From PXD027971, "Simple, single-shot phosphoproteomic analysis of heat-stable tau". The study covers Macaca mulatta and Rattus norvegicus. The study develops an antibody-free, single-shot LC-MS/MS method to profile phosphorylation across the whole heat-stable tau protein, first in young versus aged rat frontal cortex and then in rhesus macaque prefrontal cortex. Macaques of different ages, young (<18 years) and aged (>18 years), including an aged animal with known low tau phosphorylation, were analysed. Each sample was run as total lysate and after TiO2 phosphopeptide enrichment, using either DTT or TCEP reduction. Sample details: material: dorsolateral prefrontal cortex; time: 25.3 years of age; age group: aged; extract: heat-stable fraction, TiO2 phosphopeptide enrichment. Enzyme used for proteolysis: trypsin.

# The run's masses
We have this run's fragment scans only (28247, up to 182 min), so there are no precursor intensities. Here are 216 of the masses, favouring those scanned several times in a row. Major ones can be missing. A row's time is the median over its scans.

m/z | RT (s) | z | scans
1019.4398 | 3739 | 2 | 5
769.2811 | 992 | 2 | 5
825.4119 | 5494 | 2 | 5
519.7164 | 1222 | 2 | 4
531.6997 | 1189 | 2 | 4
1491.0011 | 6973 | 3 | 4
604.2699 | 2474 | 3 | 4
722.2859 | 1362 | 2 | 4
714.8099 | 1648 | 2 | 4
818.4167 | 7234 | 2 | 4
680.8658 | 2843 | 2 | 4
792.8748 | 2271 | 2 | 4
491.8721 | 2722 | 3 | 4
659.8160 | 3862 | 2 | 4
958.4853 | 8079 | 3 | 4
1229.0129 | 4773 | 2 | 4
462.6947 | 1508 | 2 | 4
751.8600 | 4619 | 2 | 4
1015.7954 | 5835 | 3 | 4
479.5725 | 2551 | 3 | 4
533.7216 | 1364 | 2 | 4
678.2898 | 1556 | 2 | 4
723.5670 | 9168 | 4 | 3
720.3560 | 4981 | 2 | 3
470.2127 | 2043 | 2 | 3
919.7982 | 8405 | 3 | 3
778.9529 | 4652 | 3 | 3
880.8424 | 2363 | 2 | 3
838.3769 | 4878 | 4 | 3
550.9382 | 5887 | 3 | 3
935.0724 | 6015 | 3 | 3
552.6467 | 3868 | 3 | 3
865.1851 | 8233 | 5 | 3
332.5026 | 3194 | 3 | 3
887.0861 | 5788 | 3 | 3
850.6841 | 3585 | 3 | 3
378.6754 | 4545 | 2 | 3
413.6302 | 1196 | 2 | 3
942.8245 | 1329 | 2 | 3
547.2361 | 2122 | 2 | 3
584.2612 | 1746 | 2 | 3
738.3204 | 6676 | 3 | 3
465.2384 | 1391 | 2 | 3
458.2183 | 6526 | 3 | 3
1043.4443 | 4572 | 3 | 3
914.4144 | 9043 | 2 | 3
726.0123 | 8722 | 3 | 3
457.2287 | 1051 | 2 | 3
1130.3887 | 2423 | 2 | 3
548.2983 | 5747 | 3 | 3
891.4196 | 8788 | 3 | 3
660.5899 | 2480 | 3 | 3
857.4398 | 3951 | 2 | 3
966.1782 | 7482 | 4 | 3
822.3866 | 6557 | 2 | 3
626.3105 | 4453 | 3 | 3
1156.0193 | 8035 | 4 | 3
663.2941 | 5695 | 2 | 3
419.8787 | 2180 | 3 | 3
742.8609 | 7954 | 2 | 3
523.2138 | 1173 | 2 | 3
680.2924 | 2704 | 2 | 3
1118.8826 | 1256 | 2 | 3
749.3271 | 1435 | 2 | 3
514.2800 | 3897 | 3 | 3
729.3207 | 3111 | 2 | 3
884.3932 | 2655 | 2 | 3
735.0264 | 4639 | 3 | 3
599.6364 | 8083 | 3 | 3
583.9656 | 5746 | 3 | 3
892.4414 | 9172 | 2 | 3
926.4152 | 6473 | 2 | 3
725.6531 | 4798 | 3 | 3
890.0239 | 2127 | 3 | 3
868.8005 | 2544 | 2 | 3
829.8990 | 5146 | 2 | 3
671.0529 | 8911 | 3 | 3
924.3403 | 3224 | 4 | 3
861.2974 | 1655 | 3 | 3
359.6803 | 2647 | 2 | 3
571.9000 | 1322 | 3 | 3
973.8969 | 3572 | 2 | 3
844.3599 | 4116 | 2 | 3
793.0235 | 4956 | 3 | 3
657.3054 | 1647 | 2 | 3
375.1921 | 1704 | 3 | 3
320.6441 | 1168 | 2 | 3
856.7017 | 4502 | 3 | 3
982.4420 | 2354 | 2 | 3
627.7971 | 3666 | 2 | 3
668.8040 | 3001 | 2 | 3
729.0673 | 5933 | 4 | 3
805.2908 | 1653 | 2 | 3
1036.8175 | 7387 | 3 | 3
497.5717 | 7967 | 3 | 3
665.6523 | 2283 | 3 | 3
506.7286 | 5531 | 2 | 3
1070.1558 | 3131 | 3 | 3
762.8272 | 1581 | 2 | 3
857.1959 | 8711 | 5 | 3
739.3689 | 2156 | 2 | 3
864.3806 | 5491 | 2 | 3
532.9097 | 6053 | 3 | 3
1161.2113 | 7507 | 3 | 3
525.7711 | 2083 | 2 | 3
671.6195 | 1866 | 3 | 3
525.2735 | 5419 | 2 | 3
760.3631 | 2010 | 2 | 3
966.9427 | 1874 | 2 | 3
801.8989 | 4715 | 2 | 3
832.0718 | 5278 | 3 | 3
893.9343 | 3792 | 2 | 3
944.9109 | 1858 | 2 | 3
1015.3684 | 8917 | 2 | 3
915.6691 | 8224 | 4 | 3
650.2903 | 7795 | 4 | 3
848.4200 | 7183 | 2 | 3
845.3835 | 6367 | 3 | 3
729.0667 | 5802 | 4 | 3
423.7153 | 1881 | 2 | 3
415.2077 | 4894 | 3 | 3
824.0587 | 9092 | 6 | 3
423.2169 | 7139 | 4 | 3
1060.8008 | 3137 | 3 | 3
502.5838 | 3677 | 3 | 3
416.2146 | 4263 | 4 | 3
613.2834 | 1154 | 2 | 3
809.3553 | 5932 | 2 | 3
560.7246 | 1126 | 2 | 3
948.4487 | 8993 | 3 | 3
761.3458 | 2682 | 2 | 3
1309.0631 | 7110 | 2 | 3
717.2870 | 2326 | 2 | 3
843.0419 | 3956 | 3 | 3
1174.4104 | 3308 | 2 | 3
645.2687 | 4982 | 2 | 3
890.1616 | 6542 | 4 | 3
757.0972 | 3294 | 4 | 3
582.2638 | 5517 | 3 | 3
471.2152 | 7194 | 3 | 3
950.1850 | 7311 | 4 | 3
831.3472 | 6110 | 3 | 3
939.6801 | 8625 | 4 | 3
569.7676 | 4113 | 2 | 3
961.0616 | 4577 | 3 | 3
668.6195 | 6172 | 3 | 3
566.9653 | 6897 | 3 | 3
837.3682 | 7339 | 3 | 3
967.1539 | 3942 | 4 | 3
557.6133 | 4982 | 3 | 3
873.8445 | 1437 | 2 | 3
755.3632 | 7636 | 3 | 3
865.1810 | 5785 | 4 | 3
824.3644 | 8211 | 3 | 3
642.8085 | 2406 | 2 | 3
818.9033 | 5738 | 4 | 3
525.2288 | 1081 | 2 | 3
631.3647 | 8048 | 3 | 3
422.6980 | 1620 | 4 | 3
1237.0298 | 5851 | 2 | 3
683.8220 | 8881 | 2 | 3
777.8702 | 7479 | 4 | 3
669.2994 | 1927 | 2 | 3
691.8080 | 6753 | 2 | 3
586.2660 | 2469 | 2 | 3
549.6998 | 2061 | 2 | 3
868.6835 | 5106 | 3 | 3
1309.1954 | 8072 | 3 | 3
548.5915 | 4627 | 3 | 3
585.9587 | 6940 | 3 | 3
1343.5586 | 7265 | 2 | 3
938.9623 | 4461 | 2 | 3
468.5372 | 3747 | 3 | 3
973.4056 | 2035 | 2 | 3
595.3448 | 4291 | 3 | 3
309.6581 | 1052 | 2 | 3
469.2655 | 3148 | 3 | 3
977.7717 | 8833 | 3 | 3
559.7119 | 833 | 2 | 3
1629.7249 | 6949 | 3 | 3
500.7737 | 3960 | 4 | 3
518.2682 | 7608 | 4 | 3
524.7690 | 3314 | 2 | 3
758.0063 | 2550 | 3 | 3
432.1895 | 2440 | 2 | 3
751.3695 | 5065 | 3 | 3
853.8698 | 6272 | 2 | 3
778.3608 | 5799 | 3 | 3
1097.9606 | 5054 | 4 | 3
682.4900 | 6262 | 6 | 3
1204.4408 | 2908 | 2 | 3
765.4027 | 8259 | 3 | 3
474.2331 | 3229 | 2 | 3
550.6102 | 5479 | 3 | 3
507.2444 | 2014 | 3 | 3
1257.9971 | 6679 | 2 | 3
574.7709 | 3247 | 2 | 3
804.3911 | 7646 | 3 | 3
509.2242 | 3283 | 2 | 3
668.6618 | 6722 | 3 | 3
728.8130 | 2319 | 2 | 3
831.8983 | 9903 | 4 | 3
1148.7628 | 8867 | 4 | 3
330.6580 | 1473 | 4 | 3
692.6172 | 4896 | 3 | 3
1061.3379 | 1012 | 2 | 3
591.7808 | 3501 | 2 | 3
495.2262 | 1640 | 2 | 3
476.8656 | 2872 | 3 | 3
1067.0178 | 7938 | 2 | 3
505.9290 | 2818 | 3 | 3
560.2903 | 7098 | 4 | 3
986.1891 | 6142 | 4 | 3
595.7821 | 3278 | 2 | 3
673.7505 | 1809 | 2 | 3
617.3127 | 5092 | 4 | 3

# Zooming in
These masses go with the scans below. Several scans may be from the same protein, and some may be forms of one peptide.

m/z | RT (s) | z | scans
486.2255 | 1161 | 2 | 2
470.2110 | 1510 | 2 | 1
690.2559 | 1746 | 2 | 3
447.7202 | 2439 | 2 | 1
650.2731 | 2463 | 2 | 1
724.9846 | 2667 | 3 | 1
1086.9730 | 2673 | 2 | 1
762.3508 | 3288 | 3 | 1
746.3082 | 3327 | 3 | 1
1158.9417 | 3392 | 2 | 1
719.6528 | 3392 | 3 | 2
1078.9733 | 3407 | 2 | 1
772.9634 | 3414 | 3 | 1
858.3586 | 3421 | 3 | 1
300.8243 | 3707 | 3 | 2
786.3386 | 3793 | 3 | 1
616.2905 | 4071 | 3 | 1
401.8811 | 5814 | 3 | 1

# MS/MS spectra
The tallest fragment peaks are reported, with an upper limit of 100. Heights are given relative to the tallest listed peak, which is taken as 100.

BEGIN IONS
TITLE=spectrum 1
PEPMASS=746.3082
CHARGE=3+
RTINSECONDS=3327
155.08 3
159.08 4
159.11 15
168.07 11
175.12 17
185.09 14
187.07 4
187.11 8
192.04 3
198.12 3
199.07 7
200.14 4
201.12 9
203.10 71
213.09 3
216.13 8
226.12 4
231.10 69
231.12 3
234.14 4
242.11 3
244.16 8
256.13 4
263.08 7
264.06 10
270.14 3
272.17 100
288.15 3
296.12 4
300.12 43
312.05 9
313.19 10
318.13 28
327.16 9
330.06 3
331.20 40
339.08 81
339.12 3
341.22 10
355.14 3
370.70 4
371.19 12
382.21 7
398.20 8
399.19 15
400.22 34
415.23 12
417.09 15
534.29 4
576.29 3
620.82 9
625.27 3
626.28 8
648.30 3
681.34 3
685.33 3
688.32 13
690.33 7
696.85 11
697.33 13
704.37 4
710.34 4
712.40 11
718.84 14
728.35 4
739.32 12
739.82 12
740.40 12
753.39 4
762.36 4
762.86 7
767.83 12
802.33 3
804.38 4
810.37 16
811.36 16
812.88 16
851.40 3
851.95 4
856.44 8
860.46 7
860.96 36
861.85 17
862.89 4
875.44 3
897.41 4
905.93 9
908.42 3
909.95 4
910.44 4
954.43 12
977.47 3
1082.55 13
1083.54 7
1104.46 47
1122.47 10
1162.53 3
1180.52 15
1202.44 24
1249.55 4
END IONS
First choice: TESVTSGPMS[Phospho]PEGSPSKS[Phospho]PSK
Confidence: 0.95
Protein: Adducin 2 (ADD2, F7CGX1)
Fragment matches: 203.10 [a2]; 213.09 [b2-H2O]; 216.13 [y2-H2O]; 231.10 [b2]; 234.14 [y2]; 242.11 [internal SGP]; 270.14 [internal SVT-H2O]; 288.15 [internal SVT]; 300.12 [b3-H2O]; 313.19 [y3-H2O]; 318.13 [b3]; 331.20 [y3]; 399.19 [b4-H2O]; 400.22 [y4-H3PO4]; 625.27 [y12-H3PO4^2]; 626.28 [y5]; 712.40 [y7-H3PO4]; 739.32 [y14-H3PO4^2]; 739.82 [y14-H3PO4^2+i]; 767.83 [y15-H3PO4^2]; 810.37 [y7]; 811.36 [y16-H3PO4^2]; 856.44 [y9-H3PO4]; 861.85 [b17-NH3^2]; 897.41 [y8]; 954.43 [y9]; 1082.55 [y11-H3PO4]; 1180.52 [y11]; 1249.55 [y12-H3PO4]

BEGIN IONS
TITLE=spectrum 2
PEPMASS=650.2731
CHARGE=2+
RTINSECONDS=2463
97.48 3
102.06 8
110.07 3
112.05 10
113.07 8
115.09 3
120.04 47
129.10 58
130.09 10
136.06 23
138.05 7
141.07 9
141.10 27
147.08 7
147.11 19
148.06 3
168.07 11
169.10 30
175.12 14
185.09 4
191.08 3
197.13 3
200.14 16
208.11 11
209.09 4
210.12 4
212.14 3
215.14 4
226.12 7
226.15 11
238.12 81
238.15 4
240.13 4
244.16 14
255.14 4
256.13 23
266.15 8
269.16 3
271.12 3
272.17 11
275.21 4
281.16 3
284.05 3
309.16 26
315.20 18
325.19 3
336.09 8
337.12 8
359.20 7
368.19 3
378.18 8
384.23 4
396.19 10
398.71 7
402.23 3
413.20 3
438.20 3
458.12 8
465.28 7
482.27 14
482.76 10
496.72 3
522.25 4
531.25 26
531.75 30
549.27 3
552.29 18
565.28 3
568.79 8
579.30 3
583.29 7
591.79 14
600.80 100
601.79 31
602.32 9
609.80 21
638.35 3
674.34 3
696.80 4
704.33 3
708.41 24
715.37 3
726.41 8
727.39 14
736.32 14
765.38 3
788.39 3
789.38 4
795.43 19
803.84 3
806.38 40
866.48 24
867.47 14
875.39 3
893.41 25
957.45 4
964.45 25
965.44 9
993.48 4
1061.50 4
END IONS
First choice: S[Phospho]APASPVQS[Phospho]PAK
Confidence: 0.98
Protein: Adducin 2 (ADD2, F7CGX1)
Fragment matches: 129.10 [y1-H2O]; 130.09 [y1-NH3]; 141.07 [b2-H3PO4]; 147.11 [y1]; 200.14 [y2-H2O]; 238.12 [b3-H3PO4]; 240.13 [internal APA]; 256.13 [internal PAS]; 309.16 [b4-H3PO4]; 315.20 [y3]; 325.19 [internal PVQ]; 336.09 [b3]; 384.23 [y4-H3PO4]; 396.19 [b5-H3PO4]; 438.20 [y8-H2O^2]; 482.27 [y10-H3PO4^2]; 522.25 [y10-H2O^2]; 531.25 [y10^2]; 708.41 [y7-H3PO4]; 795.43 [y8-H3PO4]; 806.38 [y7]; 866.48 [y9-H3PO4]; 875.39 [y8-H2O]; 893.41 [y8]; 964.45 [y9]; 1061.50 [y10]

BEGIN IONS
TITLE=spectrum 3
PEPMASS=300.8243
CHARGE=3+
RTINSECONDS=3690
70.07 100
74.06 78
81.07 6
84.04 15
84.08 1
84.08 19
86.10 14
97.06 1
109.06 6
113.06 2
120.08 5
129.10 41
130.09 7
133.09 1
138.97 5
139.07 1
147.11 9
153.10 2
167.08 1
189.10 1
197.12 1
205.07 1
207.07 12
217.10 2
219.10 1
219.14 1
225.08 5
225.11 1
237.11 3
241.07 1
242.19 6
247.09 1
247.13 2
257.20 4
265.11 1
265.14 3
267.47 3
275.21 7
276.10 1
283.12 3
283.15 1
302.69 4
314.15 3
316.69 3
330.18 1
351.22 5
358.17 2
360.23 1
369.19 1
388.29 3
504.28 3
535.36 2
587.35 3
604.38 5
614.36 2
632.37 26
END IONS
First choice: TPS[Phospho]FLKK
Confidence: 0.90
Other possibilities: T[Phospho]PSFLKK (0.10)
The fragments leave the site open.
Protein: Adducin 2 (ADD2, F7CGX1) (or a close relative)
Fragment matches (first sequence): 70.07 [imm. P]; 74.06 [y1^2]; 84.08 [imm. K-NH3]; 86.10 [imm. L/I]; 120.08 [imm. F]; 129.10 [y1-H2O]; 130.09 [y1-NH3]; 147.11 [y1]; 242.19 [internal LK]; 257.20 [y2-H2O]; 275.21 [y2]; 302.69 [y5-H3PO4^2]; 351.22 [y6-H3PO4^2]; 388.29 [y3]; 535.36 [y4]; 604.38 [y5-H3PO4]

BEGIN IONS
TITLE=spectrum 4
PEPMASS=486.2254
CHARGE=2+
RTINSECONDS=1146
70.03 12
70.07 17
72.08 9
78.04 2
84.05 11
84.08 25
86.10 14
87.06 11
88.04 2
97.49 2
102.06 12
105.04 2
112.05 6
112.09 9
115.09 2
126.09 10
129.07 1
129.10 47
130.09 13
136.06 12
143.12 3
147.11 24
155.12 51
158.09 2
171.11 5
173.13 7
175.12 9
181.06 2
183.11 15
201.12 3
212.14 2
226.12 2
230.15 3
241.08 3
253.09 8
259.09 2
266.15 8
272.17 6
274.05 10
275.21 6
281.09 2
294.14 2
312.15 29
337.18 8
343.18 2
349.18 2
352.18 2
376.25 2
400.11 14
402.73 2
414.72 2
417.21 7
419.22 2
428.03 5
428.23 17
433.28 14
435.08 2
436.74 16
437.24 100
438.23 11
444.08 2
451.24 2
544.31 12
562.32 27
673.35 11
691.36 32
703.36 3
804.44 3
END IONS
First choice: S[Phospho]LEEGTKK
Confidence: 0.99
Protein: Adducin 2 (ADD2, F7CGX1)
Fragment matches: 84.05 [imm. E-H2O]; 84.08 [imm. K-NH3]; 86.10 [imm. L/I]; 102.06 [imm. E]; 129.10 [y1-H2O]; 130.09 [y1-NH3]; 147.11 [y1]; 183.11 [b2-H3PO4]; 212.14 [internal TK-H2O]; 230.15 [internal TK]; 241.08 [internal EE-H2O]; 253.09 [a2]; 259.09 [internal EE]; 275.21 [y2]; 281.09 [b2]; 312.15 [b3-H3PO4]; 337.18 [y6-H2O^2]; 376.25 [y3]; 402.73 [y7^2]; 433.28 [y4]; 437.24 [parent-H3PO4^2]; 544.31 [y5-H2O]; 562.32 [y5]; 673.35 [y6-H2O]; 691.36 [y6]; 804.44 [y7]

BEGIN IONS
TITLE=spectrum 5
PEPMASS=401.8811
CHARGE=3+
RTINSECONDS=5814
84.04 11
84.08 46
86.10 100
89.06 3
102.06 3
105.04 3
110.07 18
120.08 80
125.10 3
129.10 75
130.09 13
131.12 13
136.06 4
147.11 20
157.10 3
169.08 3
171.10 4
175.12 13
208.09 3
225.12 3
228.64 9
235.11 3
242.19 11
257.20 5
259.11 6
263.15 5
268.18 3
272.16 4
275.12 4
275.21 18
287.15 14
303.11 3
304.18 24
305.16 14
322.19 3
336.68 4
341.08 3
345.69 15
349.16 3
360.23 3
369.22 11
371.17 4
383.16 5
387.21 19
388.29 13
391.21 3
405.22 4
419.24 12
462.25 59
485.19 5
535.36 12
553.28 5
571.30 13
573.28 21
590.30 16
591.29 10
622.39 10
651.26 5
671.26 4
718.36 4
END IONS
Against scan 3, the neutral mass is about 303.17 Da heavier. Recurring here: that scan's y1, y2, y3 and y4.
First choice: FRT[Phospho]PSFLKK
Confidence: 0.99
Protein: Adducin 2 (ADD2, F7CGX1) (or a close relative)
Fragment matches: 84.08 [imm. K-NH3]; 86.10 [imm. L/I]; 120.08 [imm. F]; 129.10 [y1-H2O]; 130.09 [y1-NH3]; 147.11 [y1]; 235.11 [internal SF]; 242.19 [internal LK]; 257.20 [y2-H2O]; 268.18 [y4^2]; 275.21 [y2]; 287.15 [b2-NH3]; 304.18 [b2]; 360.23 [y6^2]; 369.22 [parent-H3PO4^3]; 387.21 [b3-H3PO4]; 388.29 [y3]; 485.19 [b3]; 535.36 [y4]; 571.30 [b5-H3PO4]; 622.39 [y5]; 651.26 [b5-H2O]; 718.36 [b6-H3PO4]

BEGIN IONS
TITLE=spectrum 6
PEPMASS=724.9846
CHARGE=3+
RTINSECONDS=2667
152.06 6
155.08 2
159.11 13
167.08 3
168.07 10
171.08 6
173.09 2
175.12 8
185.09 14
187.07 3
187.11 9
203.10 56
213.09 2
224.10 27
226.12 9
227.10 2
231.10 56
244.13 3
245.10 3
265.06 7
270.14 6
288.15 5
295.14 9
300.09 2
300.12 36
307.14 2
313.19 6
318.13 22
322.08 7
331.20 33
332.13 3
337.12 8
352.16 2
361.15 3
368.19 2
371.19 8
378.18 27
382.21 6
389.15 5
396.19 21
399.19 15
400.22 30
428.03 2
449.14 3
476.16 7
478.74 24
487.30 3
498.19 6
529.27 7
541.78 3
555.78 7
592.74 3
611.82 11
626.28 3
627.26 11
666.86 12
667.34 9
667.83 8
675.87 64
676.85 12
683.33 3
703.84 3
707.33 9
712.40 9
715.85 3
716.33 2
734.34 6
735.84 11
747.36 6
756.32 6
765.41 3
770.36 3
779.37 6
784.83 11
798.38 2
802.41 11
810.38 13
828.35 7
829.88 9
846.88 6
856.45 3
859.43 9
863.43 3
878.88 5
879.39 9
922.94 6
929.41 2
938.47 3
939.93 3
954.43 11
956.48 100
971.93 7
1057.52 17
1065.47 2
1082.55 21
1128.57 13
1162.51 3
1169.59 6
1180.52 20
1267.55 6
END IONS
Relative to scan 1, this peptide measures about 63.97 Da lighter. Recurring here: scan 1's b2, b3, y3, y5, y7, y9 and y11.
First choice: TESVTSGPM[Oxidation]SPEGSPSKS[Phospho]PSK
Confidence: 0.95
Protein: Adducin 2 (ADD2, F7CGX1)
Fragment matches: 155.08 [internal GP]; 159.11 [internal SV-CO]; 167.08 [internal SP-H2O]; 185.09 [internal SP]; 187.07 [internal EG]; 187.11 [internal SV]; 203.10 [a2]; 213.09 [b2-H2O]; 227.10 [internal PE]; 231.10 [b2]; 245.10 [internal PM[Oxidation]]; 265.06 [internal S[Phospho]P]; 270.14 [internal SVT-H2O]; 288.15 [internal SVT]; 300.12 [b3-H2O]; 313.19 [y3-H2O]; 318.13 [b3]; 331.20 [y3]; 332.13 [internal PM[Oxidation]S]; 389.15 [internal SGPM[Oxidation]]; 399.19 [b4-H2O]; 400.22 [y4-H3PO4]; 498.19 [y4]; 541.78 [y11-H3PO4^2]; 626.28 [y5]; 707.33 [y14-H3PO4^2]; 712.40 [y7-H3PO4]; 735.84 [y15-H3PO4^2]; 756.32 [y14^2]; 779.37 [y16-H3PO4^2]; 784.83 [y15^2]; 810.38 [y7]; 828.35 [y16^2]; 829.88 [y17-H3PO4^2]; 846.88 [y17-CH4SO^2]; 856.45 [y9-H3PO4]; 878.88 [y17^2]; 879.39 [y8-H2O]; 922.94 [y19-H3PO4^2]; 939.93 [y19-CH4SO^2]; 954.43 [y9]; 971.93 [y19^2]; 1065.47 [y10-H2O]; 1082.55 [y11-H3PO4]; 1162.51 [y11-H2O]; 1169.59 [y12-H3PO4]; 1180.52 [y11]; 1267.55 [y12]

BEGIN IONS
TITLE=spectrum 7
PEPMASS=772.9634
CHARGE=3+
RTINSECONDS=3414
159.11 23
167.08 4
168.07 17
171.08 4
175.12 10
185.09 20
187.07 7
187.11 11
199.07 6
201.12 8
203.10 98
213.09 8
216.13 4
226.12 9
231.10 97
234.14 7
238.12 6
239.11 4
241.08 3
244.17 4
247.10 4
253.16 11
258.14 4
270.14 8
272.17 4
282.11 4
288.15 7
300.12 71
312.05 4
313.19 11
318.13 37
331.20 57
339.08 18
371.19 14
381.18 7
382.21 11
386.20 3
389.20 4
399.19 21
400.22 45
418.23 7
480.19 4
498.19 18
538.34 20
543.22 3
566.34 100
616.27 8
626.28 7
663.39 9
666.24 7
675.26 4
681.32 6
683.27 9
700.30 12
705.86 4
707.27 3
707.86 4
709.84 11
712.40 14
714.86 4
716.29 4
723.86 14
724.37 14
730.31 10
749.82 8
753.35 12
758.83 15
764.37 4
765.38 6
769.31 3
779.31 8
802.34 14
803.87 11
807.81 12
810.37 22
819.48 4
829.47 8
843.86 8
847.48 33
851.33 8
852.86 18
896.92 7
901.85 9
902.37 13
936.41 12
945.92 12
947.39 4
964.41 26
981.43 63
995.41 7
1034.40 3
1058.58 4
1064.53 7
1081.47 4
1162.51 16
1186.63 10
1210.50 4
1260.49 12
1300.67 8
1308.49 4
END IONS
Compared with scan 1, this peptide measures about 79.97 Da heavier. Shared peaks include scan 1's b2, b3, y2, y3, y5 and y7. Shifted by that mass: scan 1's y9 to 1034.40, y11 to 1260.49.
First choice: TESVTSGPMS[Phospho]PEGS[Phospho]PSKS[Phospho]PSK
Confidence: 0.95
Protein: Adducin 2 (ADD2, F7CGX1)
Fragment matches: 159.11 [internal SV-CO]; 167.08 [internal PS-H2O]; 185.09 [internal PS]; 187.07 [internal EG]; 187.11 [internal SV]; 201.12 [internal VT]; 203.10 [a2]; 213.09 [b2-H2O]; 216.13 [y2-H2O]; 231.10 [b2]; 234.14 [y2]; 270.14 [internal SVT-H2O]; 288.15 [internal SVT]; 300.12 [b3-H2O]; 313.19 [y3-H2O]; 318.13 [b3]; 331.20 [y3]; 399.19 [b4-H2O]; 400.22 [y4-H3PO4]; 480.19 [y4-H2O]; 498.19 [y4]; 626.28 [y5]; 712.40 [y7-H3PO4]; 779.31 [y14-H3PO4^2]; 807.81 [y15-H3PO4^2]; 810.37 [y7]; 851.33 [y16-H3PO4^2]; 901.85 [y17-H3PO4^2]; 936.41 [y9-H3PO4]; 1034.40 [y9]; 1162.51 [y11-H3PO4]; 1260.49 [y11]

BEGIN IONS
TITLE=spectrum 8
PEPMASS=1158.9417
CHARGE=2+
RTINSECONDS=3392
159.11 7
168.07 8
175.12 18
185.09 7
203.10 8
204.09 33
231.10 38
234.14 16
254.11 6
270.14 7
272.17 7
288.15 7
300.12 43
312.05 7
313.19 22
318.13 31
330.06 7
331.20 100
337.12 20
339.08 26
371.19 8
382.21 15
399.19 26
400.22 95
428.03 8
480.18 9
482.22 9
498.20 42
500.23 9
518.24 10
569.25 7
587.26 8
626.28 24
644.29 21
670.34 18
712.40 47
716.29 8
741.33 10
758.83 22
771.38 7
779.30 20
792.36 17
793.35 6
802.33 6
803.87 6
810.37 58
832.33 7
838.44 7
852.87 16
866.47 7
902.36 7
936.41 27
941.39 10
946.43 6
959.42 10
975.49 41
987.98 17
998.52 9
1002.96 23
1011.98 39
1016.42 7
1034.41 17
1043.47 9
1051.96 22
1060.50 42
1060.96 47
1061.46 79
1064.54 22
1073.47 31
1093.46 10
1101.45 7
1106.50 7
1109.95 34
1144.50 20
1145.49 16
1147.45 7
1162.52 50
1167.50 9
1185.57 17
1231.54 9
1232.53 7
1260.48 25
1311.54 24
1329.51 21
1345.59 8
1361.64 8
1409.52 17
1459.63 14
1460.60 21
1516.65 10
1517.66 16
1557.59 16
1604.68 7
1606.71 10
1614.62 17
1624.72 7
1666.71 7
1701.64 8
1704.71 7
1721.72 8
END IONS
Same neutral mass as scan 7, in a different charge state and at about the same time. Recurring here: that scan's b2, b3, y2, y3, y4, y7 and y11.
First choice: TESVTSGPMS[Phospho]PEGS[Phospho]PSKS[Phospho]PSK
Confidence: 0.98
Protein: Adducin 2 (ADD2, F7CGX1)
Fragment matches: 185.09 [internal PS]; 203.10 [a2]; 231.10 [b2]; 234.14 [y2]; 270.14 [internal SVT-H2O]; 288.15 [internal SVT]; 300.12 [b3-H2O]; 313.19 [y3-H2O]; 318.13 [b3]; 331.20 [y3]; 399.19 [b4-H2O]; 400.22 [y4-H3PO4]; 480.18 [y4-H2O]; 498.20 [y4]; 500.23 [b5-H2O]; 518.24 [b5]; 587.26 [b6-H2O]; 644.29 [b7-H2O]; 712.40 [y7-H3PO4]; 741.33 [b8-H2O]; 779.30 [y14-H3PO4^2]; 792.36 [y7-H2O]; 793.35 [y7-NH3]; 810.37 [y7]; 936.41 [y9-H3PO4]; 1109.95 [parent-H3PO4^2]; 1162.52 [y11-H3PO4]; 1260.48 [y11]; 1329.51 [y12-H3PO4]; 1409.52 [b14-H3PO4]; 1557.59 [y14-H3PO4]; 1614.62 [y15-H3PO4]

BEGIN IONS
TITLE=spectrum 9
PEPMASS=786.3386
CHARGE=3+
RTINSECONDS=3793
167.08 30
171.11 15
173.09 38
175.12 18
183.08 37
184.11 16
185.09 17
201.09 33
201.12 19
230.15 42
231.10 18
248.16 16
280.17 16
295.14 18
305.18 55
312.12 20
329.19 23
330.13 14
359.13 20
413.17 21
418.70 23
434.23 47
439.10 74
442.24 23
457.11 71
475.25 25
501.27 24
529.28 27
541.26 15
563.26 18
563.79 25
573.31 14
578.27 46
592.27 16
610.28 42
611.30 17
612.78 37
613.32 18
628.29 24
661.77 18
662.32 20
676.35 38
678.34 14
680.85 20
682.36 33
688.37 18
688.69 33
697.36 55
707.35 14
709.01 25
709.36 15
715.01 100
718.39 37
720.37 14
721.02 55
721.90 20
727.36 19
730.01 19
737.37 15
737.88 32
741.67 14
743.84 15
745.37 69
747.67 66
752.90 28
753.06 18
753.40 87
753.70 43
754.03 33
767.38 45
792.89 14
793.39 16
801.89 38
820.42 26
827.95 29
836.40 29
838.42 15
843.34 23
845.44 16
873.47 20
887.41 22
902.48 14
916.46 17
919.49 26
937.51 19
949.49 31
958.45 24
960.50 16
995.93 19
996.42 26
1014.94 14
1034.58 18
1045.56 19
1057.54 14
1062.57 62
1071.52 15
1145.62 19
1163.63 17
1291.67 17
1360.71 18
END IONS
First choice: EAETKS[Phospho]PLVS[Phospho]PSKS[Phospho]LEEGTK
Confidence: 0.75
Other possibilities: EAET[Phospho]KSPLVS[Phospho]PSKS[Phospho]LEEGTK (0.15)
The fragments leave the site open.
Protein: Adducin 2 (ADD2, F7CGX1)
Fragment matches (first sequence): 173.09 [a2]; 183.08 [b2-H2O]; 201.09 [b2]; 230.15 [y2-H2O]; 248.16 [y2]; 305.18 [y3]; 312.12 [b3-H2O]; 330.13 [b3]; 413.17 [b4-H2O]; 434.23 [y4]; 529.28 [y10-H3PO4^2]; 541.26 [b5-H2O]; 563.26 [y5]; 578.27 [y10^2]; 612.78 [y11-H3PO4^2]; 628.29 [b6-H3PO4]; 661.77 [y11^2]; 662.32 [y12-H3PO4^2]; 676.35 [y6]; 745.37 [y7-H3PO4]; 767.38 [y14-H3PO4^2]; 838.42 [b8-H3PO4]; 843.34 [y7]; 873.47 [y8-H3PO4]; 960.50 [y9-H3PO4]; 1057.54 [y10-H3PO4]

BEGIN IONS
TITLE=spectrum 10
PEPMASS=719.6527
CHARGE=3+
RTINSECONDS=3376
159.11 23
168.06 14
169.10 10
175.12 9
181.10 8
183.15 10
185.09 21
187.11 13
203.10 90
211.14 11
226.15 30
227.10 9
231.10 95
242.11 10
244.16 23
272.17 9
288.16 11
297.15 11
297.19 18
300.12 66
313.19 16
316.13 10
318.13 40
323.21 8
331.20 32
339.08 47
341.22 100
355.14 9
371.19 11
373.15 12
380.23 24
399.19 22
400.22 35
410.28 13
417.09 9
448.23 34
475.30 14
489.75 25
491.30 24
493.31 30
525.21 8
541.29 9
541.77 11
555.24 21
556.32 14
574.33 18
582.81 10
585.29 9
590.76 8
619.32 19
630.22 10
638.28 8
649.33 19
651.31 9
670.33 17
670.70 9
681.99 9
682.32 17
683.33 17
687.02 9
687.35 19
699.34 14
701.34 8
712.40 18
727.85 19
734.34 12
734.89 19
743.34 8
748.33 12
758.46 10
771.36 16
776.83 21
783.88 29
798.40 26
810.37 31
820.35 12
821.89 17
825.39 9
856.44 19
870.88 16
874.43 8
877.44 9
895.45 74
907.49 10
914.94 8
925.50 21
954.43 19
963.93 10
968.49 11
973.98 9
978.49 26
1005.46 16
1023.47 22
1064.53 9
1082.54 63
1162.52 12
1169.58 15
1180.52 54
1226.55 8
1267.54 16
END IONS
Compared with scan 1, this peptide measures about 79.97 Da lighter. Shared peaks include scan 1's b2, b3, y3, y7, y9 and y11.
First choice: TESVTSGPMSPEGSPSKS[Phospho]PSK
Confidence: 0.90
Other possibilities: TESVTSGPMSPEGSPSKSPS[Phospho]K (0.10)
The fragments leave the site open.
Protein: Adducin 2 (ADD2, F7CGX1)
Fragment matches (first sequence): 159.11 [internal SV-CO]; 169.10 [internal SV-H2O]; 185.09 [internal SP]; 187.11 [internal SV]; 203.10 [a2]; 227.10 [internal PE]; 231.10 [b2]; 242.11 [internal SGP]; 288.16 [internal SVT]; 300.12 [b3-H2O]; 313.19 [y3-H2O]; 316.13 [internal PMS]; 318.13 [b3]; 331.20 [y3]; 373.15 [internal SGPM]; 399.19 [b4-H2O]; 400.22 [y4-H3PO4]; 541.77 [y11-H3PO4^2]; 555.24 [internal PEGSPS]; 585.29 [y12-H3PO4^2]; 590.76 [y11^2]; 699.34 [y14-H3PO4^2]; 712.40 [y7-H3PO4]; 727.85 [y15-H3PO4^2]; 748.33 [y14^2]; 771.36 [y16-H3PO4^2]; 776.83 [y15^2]; 810.37 [y7]; 820.35 [y16^2]; 821.89 [y17-H3PO4^2]; 856.44 [y9-H3PO4]; 870.88 [y17^2]; 914.94 [y19-H3PO4^2]; 954.43 [y9]; 963.93 [y19^2]; 1082.54 [y11-H3PO4]; 1162.52 [y11-H2O]; 1169.58 [y12-H3PO4]; 1180.52 [y11]; 1267.54 [y12]

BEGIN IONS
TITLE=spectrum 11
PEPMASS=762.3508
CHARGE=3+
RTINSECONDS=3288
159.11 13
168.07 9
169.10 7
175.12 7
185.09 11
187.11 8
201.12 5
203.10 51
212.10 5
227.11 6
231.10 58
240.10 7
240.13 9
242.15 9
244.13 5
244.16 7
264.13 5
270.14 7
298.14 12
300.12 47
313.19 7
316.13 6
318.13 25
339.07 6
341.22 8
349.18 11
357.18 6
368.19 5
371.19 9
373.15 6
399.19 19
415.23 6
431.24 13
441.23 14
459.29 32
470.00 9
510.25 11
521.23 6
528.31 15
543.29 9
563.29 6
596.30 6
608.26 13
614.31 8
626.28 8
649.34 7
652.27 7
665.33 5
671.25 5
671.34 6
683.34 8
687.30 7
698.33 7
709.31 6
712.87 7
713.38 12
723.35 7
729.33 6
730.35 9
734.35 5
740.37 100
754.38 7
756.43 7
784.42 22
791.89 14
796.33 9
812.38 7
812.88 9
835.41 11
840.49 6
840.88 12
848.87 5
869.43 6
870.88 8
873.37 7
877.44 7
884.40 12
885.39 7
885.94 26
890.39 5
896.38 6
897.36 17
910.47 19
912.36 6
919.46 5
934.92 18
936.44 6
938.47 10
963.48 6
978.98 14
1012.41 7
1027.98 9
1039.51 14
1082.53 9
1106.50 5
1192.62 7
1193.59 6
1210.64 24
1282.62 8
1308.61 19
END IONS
Against scan 10, the neutral mass is about 128.09 Da heavier. Shared peaks include that scan's b2 and b3. Moved by the same mass, divided by the ion's charge: that scan's y3 to 459.29 (y4 here), y7 to 938.47 (y8 here), y9 to 1082.53 (y10 here), y11 to 1308.61 (y12 here), y14^2 to 812.38 (y15^2 here).
First choice: TESVTSGPMSPEGSPSKS[Phospho]PSKK
Confidence: 0.95
Protein: Adducin 2 (ADD2, F7CGX1)
Fragment matches: 159.11 [internal SV-CO]; 169.10 [internal SV-H2O]; 185.09 [internal SP]; 187.11 [internal SV]; 201.12 [internal VT]; 203.10 [a2]; 231.10 [b2]; 300.12 [b3-H2O]; 313.19 [internal PSK]; 316.13 [internal PMS]; 318.13 [b3]; 373.15 [internal SGPM]; 399.19 [b4-H2O]; 459.29 [y4]; 528.31 [y5-H3PO4]; 626.28 [y5]; 649.34 [y13-H3PO4^2]; 698.33 [y13^2]; 754.38 [y6]; 791.89 [y16-H3PO4^2]; 812.38 [y15^2]; 812.88 [y15^2+i]; 835.41 [y17-H3PO4^2]; 840.49 [y8-H3PO4]; 840.88 [y16^2]; 884.40 [y17^2]; 885.94 [y18-H3PO4^2]; 890.39 [b9]; 934.92 [y18^2]; 938.47 [y8]; 978.98 [y20-H3PO4^2]; 1027.98 [y20^2]; 1082.53 [y10]; 1210.64 [y12-H3PO4]; 1308.61 [y12]

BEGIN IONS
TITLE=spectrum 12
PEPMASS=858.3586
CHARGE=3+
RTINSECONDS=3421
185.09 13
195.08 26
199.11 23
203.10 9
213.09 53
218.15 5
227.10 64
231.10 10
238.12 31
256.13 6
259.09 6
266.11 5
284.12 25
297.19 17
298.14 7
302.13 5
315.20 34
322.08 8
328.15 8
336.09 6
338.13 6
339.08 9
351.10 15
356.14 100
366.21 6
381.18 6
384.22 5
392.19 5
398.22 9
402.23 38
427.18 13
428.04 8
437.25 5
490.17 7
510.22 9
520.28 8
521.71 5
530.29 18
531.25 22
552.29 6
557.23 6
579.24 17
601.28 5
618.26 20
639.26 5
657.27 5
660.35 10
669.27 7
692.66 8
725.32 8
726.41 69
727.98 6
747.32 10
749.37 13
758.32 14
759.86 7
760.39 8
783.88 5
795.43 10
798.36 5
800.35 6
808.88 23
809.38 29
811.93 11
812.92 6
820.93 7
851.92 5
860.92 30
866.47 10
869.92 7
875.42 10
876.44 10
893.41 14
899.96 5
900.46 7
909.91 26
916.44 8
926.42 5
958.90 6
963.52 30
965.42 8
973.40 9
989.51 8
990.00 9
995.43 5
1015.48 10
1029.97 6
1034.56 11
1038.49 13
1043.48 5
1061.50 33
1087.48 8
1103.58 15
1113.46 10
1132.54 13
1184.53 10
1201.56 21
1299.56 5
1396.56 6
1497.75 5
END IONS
Compared with scan 2, this peptide measures about 1273.52 Da heavier. Recurring here: that scan's y3, y8, y10 and y10^2.
First choice: ETAPEEPGS[Phospho]PAKS[Phospho]APAS[Phospho]PVQSPAK
Confidence: 0.95
Protein: Adducin 2 (ADD2, F7CGX1)
Fragment matches: 185.09 [internal SP]; 199.11 [internal PE-CO]; 203.10 [a2]; 213.09 [b2-H2O]; 218.15 [y2]; 227.10 [internal PE]; 231.10 [b2]; 238.12 [internal SPA-H2O]; 256.13 [internal SPA]; 259.09 [internal EE]; 284.12 [b3-H2O]; 297.19 [y3-H2O]; 298.14 [internal APE]; 302.13 [b3]; 315.20 [y3]; 322.08 [internal PGS[Phospho]]; 336.09 [internal S[Phospho]PA]; 338.13 [internal PEE-H2O]; 356.14 [internal PEE]; 381.18 [b4-H2O]; 384.22 [y4-H2O]; 398.22 [y8-H3PO4^2]; 402.23 [y4]; 427.18 [internal APEE]; 490.17 [internal PGS[Phospho]PA]; 510.22 [b5-H2O]; 530.29 [y5]; 531.25 [y10^2]; 601.28 [y12-H3PO4^2]; 618.26 [internal PGS[Phospho]PAK]; 639.26 [b6-H2O]; 657.27 [b6]; 726.41 [y7]; 749.37 [y15-H3PO4^2]; 795.43 [y8-H3PO4]; 798.36 [y15^2]; 866.47 [y9-H3PO4]; 893.41 [y8]; 909.91 [y18-H3PO4^2]; 958.90 [y18^2]; 963.52 [y10-H3PO4]; 973.40 [b19-H3PO4^2]; 1034.56 [y11-H3PO4]; 1043.48 [y10-H2O]; 1061.50 [y10]; 1087.48 [y21-H3PO4^2]; 1132.54 [y11]; 1201.56 [y12-H3PO4]; 1497.75 [y15-H3PO4]

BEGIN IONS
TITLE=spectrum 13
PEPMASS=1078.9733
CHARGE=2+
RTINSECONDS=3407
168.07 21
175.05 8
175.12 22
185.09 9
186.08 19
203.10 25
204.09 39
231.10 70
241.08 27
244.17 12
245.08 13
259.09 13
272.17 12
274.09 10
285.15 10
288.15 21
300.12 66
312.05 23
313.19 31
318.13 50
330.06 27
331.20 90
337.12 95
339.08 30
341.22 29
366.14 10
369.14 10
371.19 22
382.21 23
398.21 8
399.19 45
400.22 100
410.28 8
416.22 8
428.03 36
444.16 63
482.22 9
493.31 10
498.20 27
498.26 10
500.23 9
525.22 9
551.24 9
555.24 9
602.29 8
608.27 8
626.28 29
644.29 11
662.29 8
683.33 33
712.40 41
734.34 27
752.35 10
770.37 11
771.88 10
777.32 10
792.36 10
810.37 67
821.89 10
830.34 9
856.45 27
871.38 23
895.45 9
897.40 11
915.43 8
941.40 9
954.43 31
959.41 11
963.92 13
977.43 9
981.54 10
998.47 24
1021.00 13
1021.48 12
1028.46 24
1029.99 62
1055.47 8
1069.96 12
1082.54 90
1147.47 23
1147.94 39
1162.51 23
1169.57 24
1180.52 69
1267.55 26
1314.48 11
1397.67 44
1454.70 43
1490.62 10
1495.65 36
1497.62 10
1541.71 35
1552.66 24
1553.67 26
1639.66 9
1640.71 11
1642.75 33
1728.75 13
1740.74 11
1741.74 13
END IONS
Same neutral mass as scan 10, in a different charge state. The peaks in common include that scan's b2, b3, y3, y7, y9, y11, y12 and y19^2.
First choice: TESVTSGPMSPEGSPSKS[Phospho]PSK
Confidence: 0.95
Protein: Adducin 2 (ADD2, F7CGX1)
Fragment matches: 185.09 [internal SP]; 203.10 [a2]; 231.10 [b2]; 288.15 [internal SVT]; 300.12 [b3-H2O]; 313.19 [y3-H2O]; 318.13 [b3]; 331.20 [y3]; 399.19 [b4-H2O]; 400.22 [y4-H3PO4]; 498.20 [y4]; 500.23 [b5-H2O]; 608.27 [y5-H2O]; 626.28 [y5]; 644.29 [b7-H2O]; 662.29 [b7]; 712.40 [y7-H3PO4]; 792.36 [y7-H2O]; 810.37 [y7]; 821.89 [y17-H3PO4^2]; 856.45 [y9-H3PO4]; 897.40 [y8]; 954.43 [y9]; 959.41 [b10-H2O]; 963.92 [y19^2]; 977.43 [b10]; 1028.46 [y20^2]; 1029.99 [parent-H3PO4^2]; 1069.96 [parent-H2O^2]; 1082.54 [y11-H3PO4]; 1162.51 [y11-H2O]; 1169.57 [y12-H3PO4]; 1180.52 [y11]; 1267.55 [y12]; 1397.67 [y14-H3PO4]; 1454.70 [y15-H3PO4]; 1495.65 [y14]; 1541.71 [y16-H3PO4]; 1552.66 [y15]; 1553.67 [y15+i]; 1728.75 [b18-H3PO4]; 1740.74 [y17]; 1741.74 [y17+i]

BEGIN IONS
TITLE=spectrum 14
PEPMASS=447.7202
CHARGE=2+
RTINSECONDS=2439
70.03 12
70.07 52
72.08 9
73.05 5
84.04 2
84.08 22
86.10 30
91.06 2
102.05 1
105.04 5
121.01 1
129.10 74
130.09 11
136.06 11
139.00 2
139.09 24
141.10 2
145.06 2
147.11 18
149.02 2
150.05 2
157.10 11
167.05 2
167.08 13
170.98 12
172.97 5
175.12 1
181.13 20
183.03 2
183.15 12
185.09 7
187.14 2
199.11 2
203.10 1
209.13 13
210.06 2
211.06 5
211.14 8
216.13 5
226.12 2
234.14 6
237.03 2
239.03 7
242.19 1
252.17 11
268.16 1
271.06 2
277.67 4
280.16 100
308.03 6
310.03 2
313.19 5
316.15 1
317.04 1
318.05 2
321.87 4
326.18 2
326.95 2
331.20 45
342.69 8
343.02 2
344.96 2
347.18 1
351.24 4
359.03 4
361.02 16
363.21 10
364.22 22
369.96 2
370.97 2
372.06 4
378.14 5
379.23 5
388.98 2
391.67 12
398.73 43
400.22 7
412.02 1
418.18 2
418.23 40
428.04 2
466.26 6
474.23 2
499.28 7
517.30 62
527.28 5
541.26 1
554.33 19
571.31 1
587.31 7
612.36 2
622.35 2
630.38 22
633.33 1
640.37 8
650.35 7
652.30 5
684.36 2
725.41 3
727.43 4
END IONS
First choice: S[Phospho]PLVSPSK
Confidence: 0.99
Protein: Adducin 2 (ADD2, F7CGX1)
Fragment matches: 70.07 [imm. P]; 72.08 [imm. V]; 84.08 [imm. K-NH3]; 86.10 [imm. L/I]; 129.10 [y1-H2O]; 130.09 [y1-NH3]; 147.11 [y1]; 157.10 [internal SP-CO]; 167.08 [b2-H3PO4]; 183.15 [internal PL-CO]; 185.09 [internal SP]; 211.14 [internal PL]; 216.13 [y2-H2O]; 234.14 [y2]; 280.16 [b3-H3PO4]; 313.19 [y3-H2O]; 331.20 [y3]; 364.22 [y7^2]; 378.14 [b3]; 379.23 [b4-H3PO4]; 398.73 [parent-H3PO4^2]; 400.22 [y4-H2O]; 418.23 [y4]; 466.26 [b5-H3PO4]; 499.28 [y5-H2O]; 517.30 [y5]; 630.38 [y6]; 650.35 [b7-H3PO4]; 727.43 [y7]

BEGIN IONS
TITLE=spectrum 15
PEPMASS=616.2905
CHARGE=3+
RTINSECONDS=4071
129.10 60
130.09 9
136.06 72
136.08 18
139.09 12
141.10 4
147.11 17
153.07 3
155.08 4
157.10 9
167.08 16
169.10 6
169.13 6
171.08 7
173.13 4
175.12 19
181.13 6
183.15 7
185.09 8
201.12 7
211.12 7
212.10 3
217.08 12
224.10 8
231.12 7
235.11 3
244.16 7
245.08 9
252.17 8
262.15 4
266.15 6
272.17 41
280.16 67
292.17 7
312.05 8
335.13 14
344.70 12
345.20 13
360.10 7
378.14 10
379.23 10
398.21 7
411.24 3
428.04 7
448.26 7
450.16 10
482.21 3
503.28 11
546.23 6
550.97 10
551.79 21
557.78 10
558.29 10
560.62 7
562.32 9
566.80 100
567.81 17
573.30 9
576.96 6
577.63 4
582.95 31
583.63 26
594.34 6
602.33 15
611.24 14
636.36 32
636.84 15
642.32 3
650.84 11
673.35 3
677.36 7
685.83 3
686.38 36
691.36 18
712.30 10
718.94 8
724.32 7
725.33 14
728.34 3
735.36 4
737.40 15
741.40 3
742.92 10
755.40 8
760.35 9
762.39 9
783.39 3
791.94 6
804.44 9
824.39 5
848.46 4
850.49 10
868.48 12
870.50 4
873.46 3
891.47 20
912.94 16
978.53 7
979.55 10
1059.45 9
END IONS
Relative to scan 4, this peptide measures about 875.41 Da heavier. Shared peaks include that scan's y1, y5, y6 and y7.
First choice: S[Phospho]PLVS[Phospho]PSKSLEEGTKK
Confidence: 0.99
Protein: Adducin 2 (ADD2, F7CGX1)
Fragment matches: 129.10 [y1-H2O]; 130.09 [y1-NH3]; 147.11 [y1]; 167.08 [b2-H3PO4]; 280.16 [b3-H3PO4]; 378.14 [b3]; 379.23 [b4-H3PO4]; 546.23 [b5-H3PO4]; 560.62 [y15^3]; 562.32 [y5]; 583.63 [parent-H3PO4^3]; 602.33 [y11^2]; 636.84 [y12-H3PO4^2]; 673.35 [y6-H2O]; 685.83 [y12^2]; 686.38 [y13-H3PO4^2]; 691.36 [y6]; 735.36 [y13^2]; 742.92 [y14-H3PO4^2]; 783.39 [y14-NH3^2]; 804.44 [y7]; 873.46 [y8-H2O]; 891.47 [y8]

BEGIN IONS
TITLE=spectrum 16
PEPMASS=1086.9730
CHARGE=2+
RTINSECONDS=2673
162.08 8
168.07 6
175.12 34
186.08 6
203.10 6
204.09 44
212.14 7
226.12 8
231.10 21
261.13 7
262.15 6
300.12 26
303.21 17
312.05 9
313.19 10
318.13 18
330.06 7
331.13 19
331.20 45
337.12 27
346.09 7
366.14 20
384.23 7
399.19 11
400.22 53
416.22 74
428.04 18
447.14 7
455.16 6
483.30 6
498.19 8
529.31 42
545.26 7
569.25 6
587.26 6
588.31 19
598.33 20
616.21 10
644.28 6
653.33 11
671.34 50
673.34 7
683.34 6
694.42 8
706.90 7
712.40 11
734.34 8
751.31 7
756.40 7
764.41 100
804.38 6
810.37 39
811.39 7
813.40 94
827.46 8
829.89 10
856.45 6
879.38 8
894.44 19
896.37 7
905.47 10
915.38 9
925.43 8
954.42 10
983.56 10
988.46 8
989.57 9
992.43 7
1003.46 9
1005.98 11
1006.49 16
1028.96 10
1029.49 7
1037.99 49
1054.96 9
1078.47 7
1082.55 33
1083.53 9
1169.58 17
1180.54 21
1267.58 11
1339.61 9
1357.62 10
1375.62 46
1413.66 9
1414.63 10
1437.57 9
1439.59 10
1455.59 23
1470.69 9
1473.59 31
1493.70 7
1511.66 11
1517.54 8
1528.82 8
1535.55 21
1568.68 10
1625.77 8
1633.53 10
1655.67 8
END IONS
Same neutral mass as scan 6, at another charge and at about the same time. Recurring here: scan 6's b2, b3, y3, y4, y7, y9, y11 and y12.
First choice: TESVTSGPM[Oxidation]SPEGSPSKS[Phospho]PSK
Confidence: 0.98
Protein: Adducin 2 (ADD2, F7CGX1)
Fragment matches: 203.10 [a2]; 231.10 [b2]; 300.12 [b3-H2O]; 313.19 [y3-H2O]; 318.13 [b3]; 331.20 [y3]; 399.19 [b4-H2O]; 400.22 [y4-H3PO4]; 498.19 [y4]; 587.26 [b6-H2O]; 644.28 [b7-H2O]; 712.40 [y7-H3PO4]; 810.37 [y7]; 829.89 [y17-H3PO4^2]; 856.45 [y9-H3PO4]; 954.42 [y9]; 1037.99 [parent-H3PO4^2]; 1078.47 [parent-NH3^2]; 1082.55 [y11-H3PO4]; 1169.58 [y12-H3PO4]; 1180.54 [y11]; 1267.58 [y12]; 1413.66 [y14-H3PO4]; 1470.69 [y15-H3PO4]; 1511.66 [y14]; 1568.68 [y15]; 1655.67 [y16]

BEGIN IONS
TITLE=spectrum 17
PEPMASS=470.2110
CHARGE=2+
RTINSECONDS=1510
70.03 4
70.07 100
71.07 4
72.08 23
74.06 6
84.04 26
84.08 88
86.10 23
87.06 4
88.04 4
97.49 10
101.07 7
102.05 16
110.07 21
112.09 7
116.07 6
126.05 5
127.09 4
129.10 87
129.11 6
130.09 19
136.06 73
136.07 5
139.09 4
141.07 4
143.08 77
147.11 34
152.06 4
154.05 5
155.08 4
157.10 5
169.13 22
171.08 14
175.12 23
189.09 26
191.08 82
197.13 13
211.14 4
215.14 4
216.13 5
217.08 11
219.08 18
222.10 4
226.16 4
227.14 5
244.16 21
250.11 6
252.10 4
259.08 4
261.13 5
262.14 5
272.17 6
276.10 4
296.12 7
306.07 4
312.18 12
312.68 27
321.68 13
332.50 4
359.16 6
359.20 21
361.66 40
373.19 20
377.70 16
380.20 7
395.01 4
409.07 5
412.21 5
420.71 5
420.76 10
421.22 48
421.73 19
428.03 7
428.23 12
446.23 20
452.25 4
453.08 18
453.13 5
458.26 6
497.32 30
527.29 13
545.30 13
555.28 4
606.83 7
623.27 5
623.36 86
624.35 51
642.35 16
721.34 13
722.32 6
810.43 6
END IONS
First choice: SMGS[Phospho]PRPK
Confidence: 0.99
Protein: Adducin 2 (ADD2, F7CGX1)
Fragment matches: 70.07 [imm. P]; 84.08 [imm. K-NH3]; 112.09 [imm. R-NH3]; 129.10 [y1-H2O]; 129.11 [imm. R]; 130.09 [y1-NH3]; 147.11 [y1]; 191.08 [a2]; 219.08 [b2]; 226.16 [y2-H2O]; 227.14 [y2-NH3]; 244.16 [y2]; 276.10 [b3]; 312.18 [y6-H3PO4^2]; 377.70 [y7-H3PO4^2]; 421.22 [parent-H3PO4^2]; 497.32 [y4]; 623.36 [y6-H3PO4]; 721.34 [y6]

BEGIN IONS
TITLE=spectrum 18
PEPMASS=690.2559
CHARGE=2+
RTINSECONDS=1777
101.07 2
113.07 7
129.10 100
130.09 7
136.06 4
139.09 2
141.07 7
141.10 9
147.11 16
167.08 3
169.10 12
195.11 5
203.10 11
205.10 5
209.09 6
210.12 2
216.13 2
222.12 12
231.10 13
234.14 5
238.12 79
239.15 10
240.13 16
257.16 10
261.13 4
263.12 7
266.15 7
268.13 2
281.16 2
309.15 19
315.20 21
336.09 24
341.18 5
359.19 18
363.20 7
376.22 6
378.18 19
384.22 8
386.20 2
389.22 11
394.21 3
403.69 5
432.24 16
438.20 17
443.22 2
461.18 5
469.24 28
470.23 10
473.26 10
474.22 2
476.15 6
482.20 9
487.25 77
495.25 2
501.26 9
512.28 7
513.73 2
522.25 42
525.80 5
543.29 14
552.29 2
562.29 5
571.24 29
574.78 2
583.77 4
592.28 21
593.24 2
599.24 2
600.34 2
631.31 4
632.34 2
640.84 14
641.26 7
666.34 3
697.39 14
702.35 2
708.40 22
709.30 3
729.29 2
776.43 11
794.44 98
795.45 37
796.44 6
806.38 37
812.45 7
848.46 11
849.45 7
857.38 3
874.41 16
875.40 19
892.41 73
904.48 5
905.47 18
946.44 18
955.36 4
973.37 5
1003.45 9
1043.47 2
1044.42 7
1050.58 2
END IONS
Against scan 2, the neutral mass is about 79.97 Da heavier. The peaks in common include scan 2's b3, y1, y3 and y7. Shifted by that mass, divided by the ion's charge: scan 2's y8 to 973.37, y9 to 1044.42, y10^2 to 571.24.
First choice: S[Phospho]APAS[Phospho]PVQS[Phospho]PAK
Confidence: 0.95
Protein: Adducin 2 (ADD2, F7CGX1)
Fragment matches: 101.07 [imm. Q]; 129.10 [y1-H2O]; 130.09 [y1-NH3]; 141.07 [b2-H3PO4]; 147.11 [y1]; 238.12 [b3-H3PO4]; 240.13 [internal APA]; 309.15 [b4-H3PO4]; 315.20 [y3]; 336.09 [b3]; 384.22 [y4-H3PO4]; 403.69 [y7^2]; 438.20 [y8-H3PO4^2]; 476.15 [b5-H3PO4]; 482.20 [y4]; 512.28 [y5-H3PO4]; 522.25 [y10-H3PO4^2]; 571.24 [y10^2]; 593.24 [y5-NH3]; 641.26 [parent-H3PO4^2]; 708.40 [y7-H3PO4]; 806.38 [y7]; 875.40 [y8-H3PO4]; 946.44 [y9-H3PO4]; 955.36 [y8-H2O]; 973.37 [y8]; 1044.42 [y9]

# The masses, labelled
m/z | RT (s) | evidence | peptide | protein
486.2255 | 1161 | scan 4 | S[Phospho]LEEGTKK | ADD2
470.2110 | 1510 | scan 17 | SMGS[Phospho]PRPK | ADD2
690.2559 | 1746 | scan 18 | S[Phospho]APAS[Phospho]PVQS[Phospho]PAK | ADD2
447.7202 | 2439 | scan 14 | S[Phospho]PLVSPSK | ADD2
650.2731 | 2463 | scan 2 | S[Phospho]APASPVQS[Phospho]PAK | ADD2
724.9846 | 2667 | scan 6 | TESVTSGPM[Oxidation]SPEGSPSKS[Phospho]PSK | ADD2
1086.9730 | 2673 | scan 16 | TESVTSGPM[Oxidation]SPEGSPSKS[Phospho]PSK | ADD2
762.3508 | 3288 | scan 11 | TESVTSGPMSPEGSPSKS[Phospho]PSKK | ADD2
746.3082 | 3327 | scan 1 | TESVTSGPMS[Phospho]PEGSPSKS[Phospho]PSK | ADD2
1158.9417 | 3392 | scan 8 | TESVTSGPMS[Phospho]PEGS[Phospho]PSKS[Phospho]PSK | ADD2
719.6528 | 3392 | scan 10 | TESVTSGPMSPEGSPSKS[Phospho]PSK (site uncertain) | ADD2
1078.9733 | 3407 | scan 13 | TESVTSGPMSPEGSPSKS[Phospho]PSK | ADD2
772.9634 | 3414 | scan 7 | TESVTSGPMS[Phospho]PEGS[Phospho]PSKS[Phospho]PSK | ADD2
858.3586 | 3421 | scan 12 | ETAPEEPGS[Phospho]PAKS[Phospho]APAS[Phospho]PVQSPAK | ADD2
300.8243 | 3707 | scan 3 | TPS[Phospho]FLKK (site uncertain) | ADD2 (or a close relative)
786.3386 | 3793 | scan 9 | EAETKS[Phospho]PLVS[Phospho]PSKS[Phospho]LEEGTK (site uncertain) | ADD2
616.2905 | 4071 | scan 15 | S[Phospho]PLVS[Phospho]PSKSLEEGTKK | ADD2
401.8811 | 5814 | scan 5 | FRT[Phospho]PSFLKK | ADD2 (or a close relative)

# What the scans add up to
- Scans 1, 2, 3, 4, 5, 6, 7, 8, 9, 10, 11, 12, 13, 14, 15, 16, 17 and 18: 11 peptides of Adducin 2 (ADD2, F7CGX1). These scans cover residues 452-459, 584-628, 684-705 and 709-717 of its 726 residues. 2 of the peptides could also come from a close relative.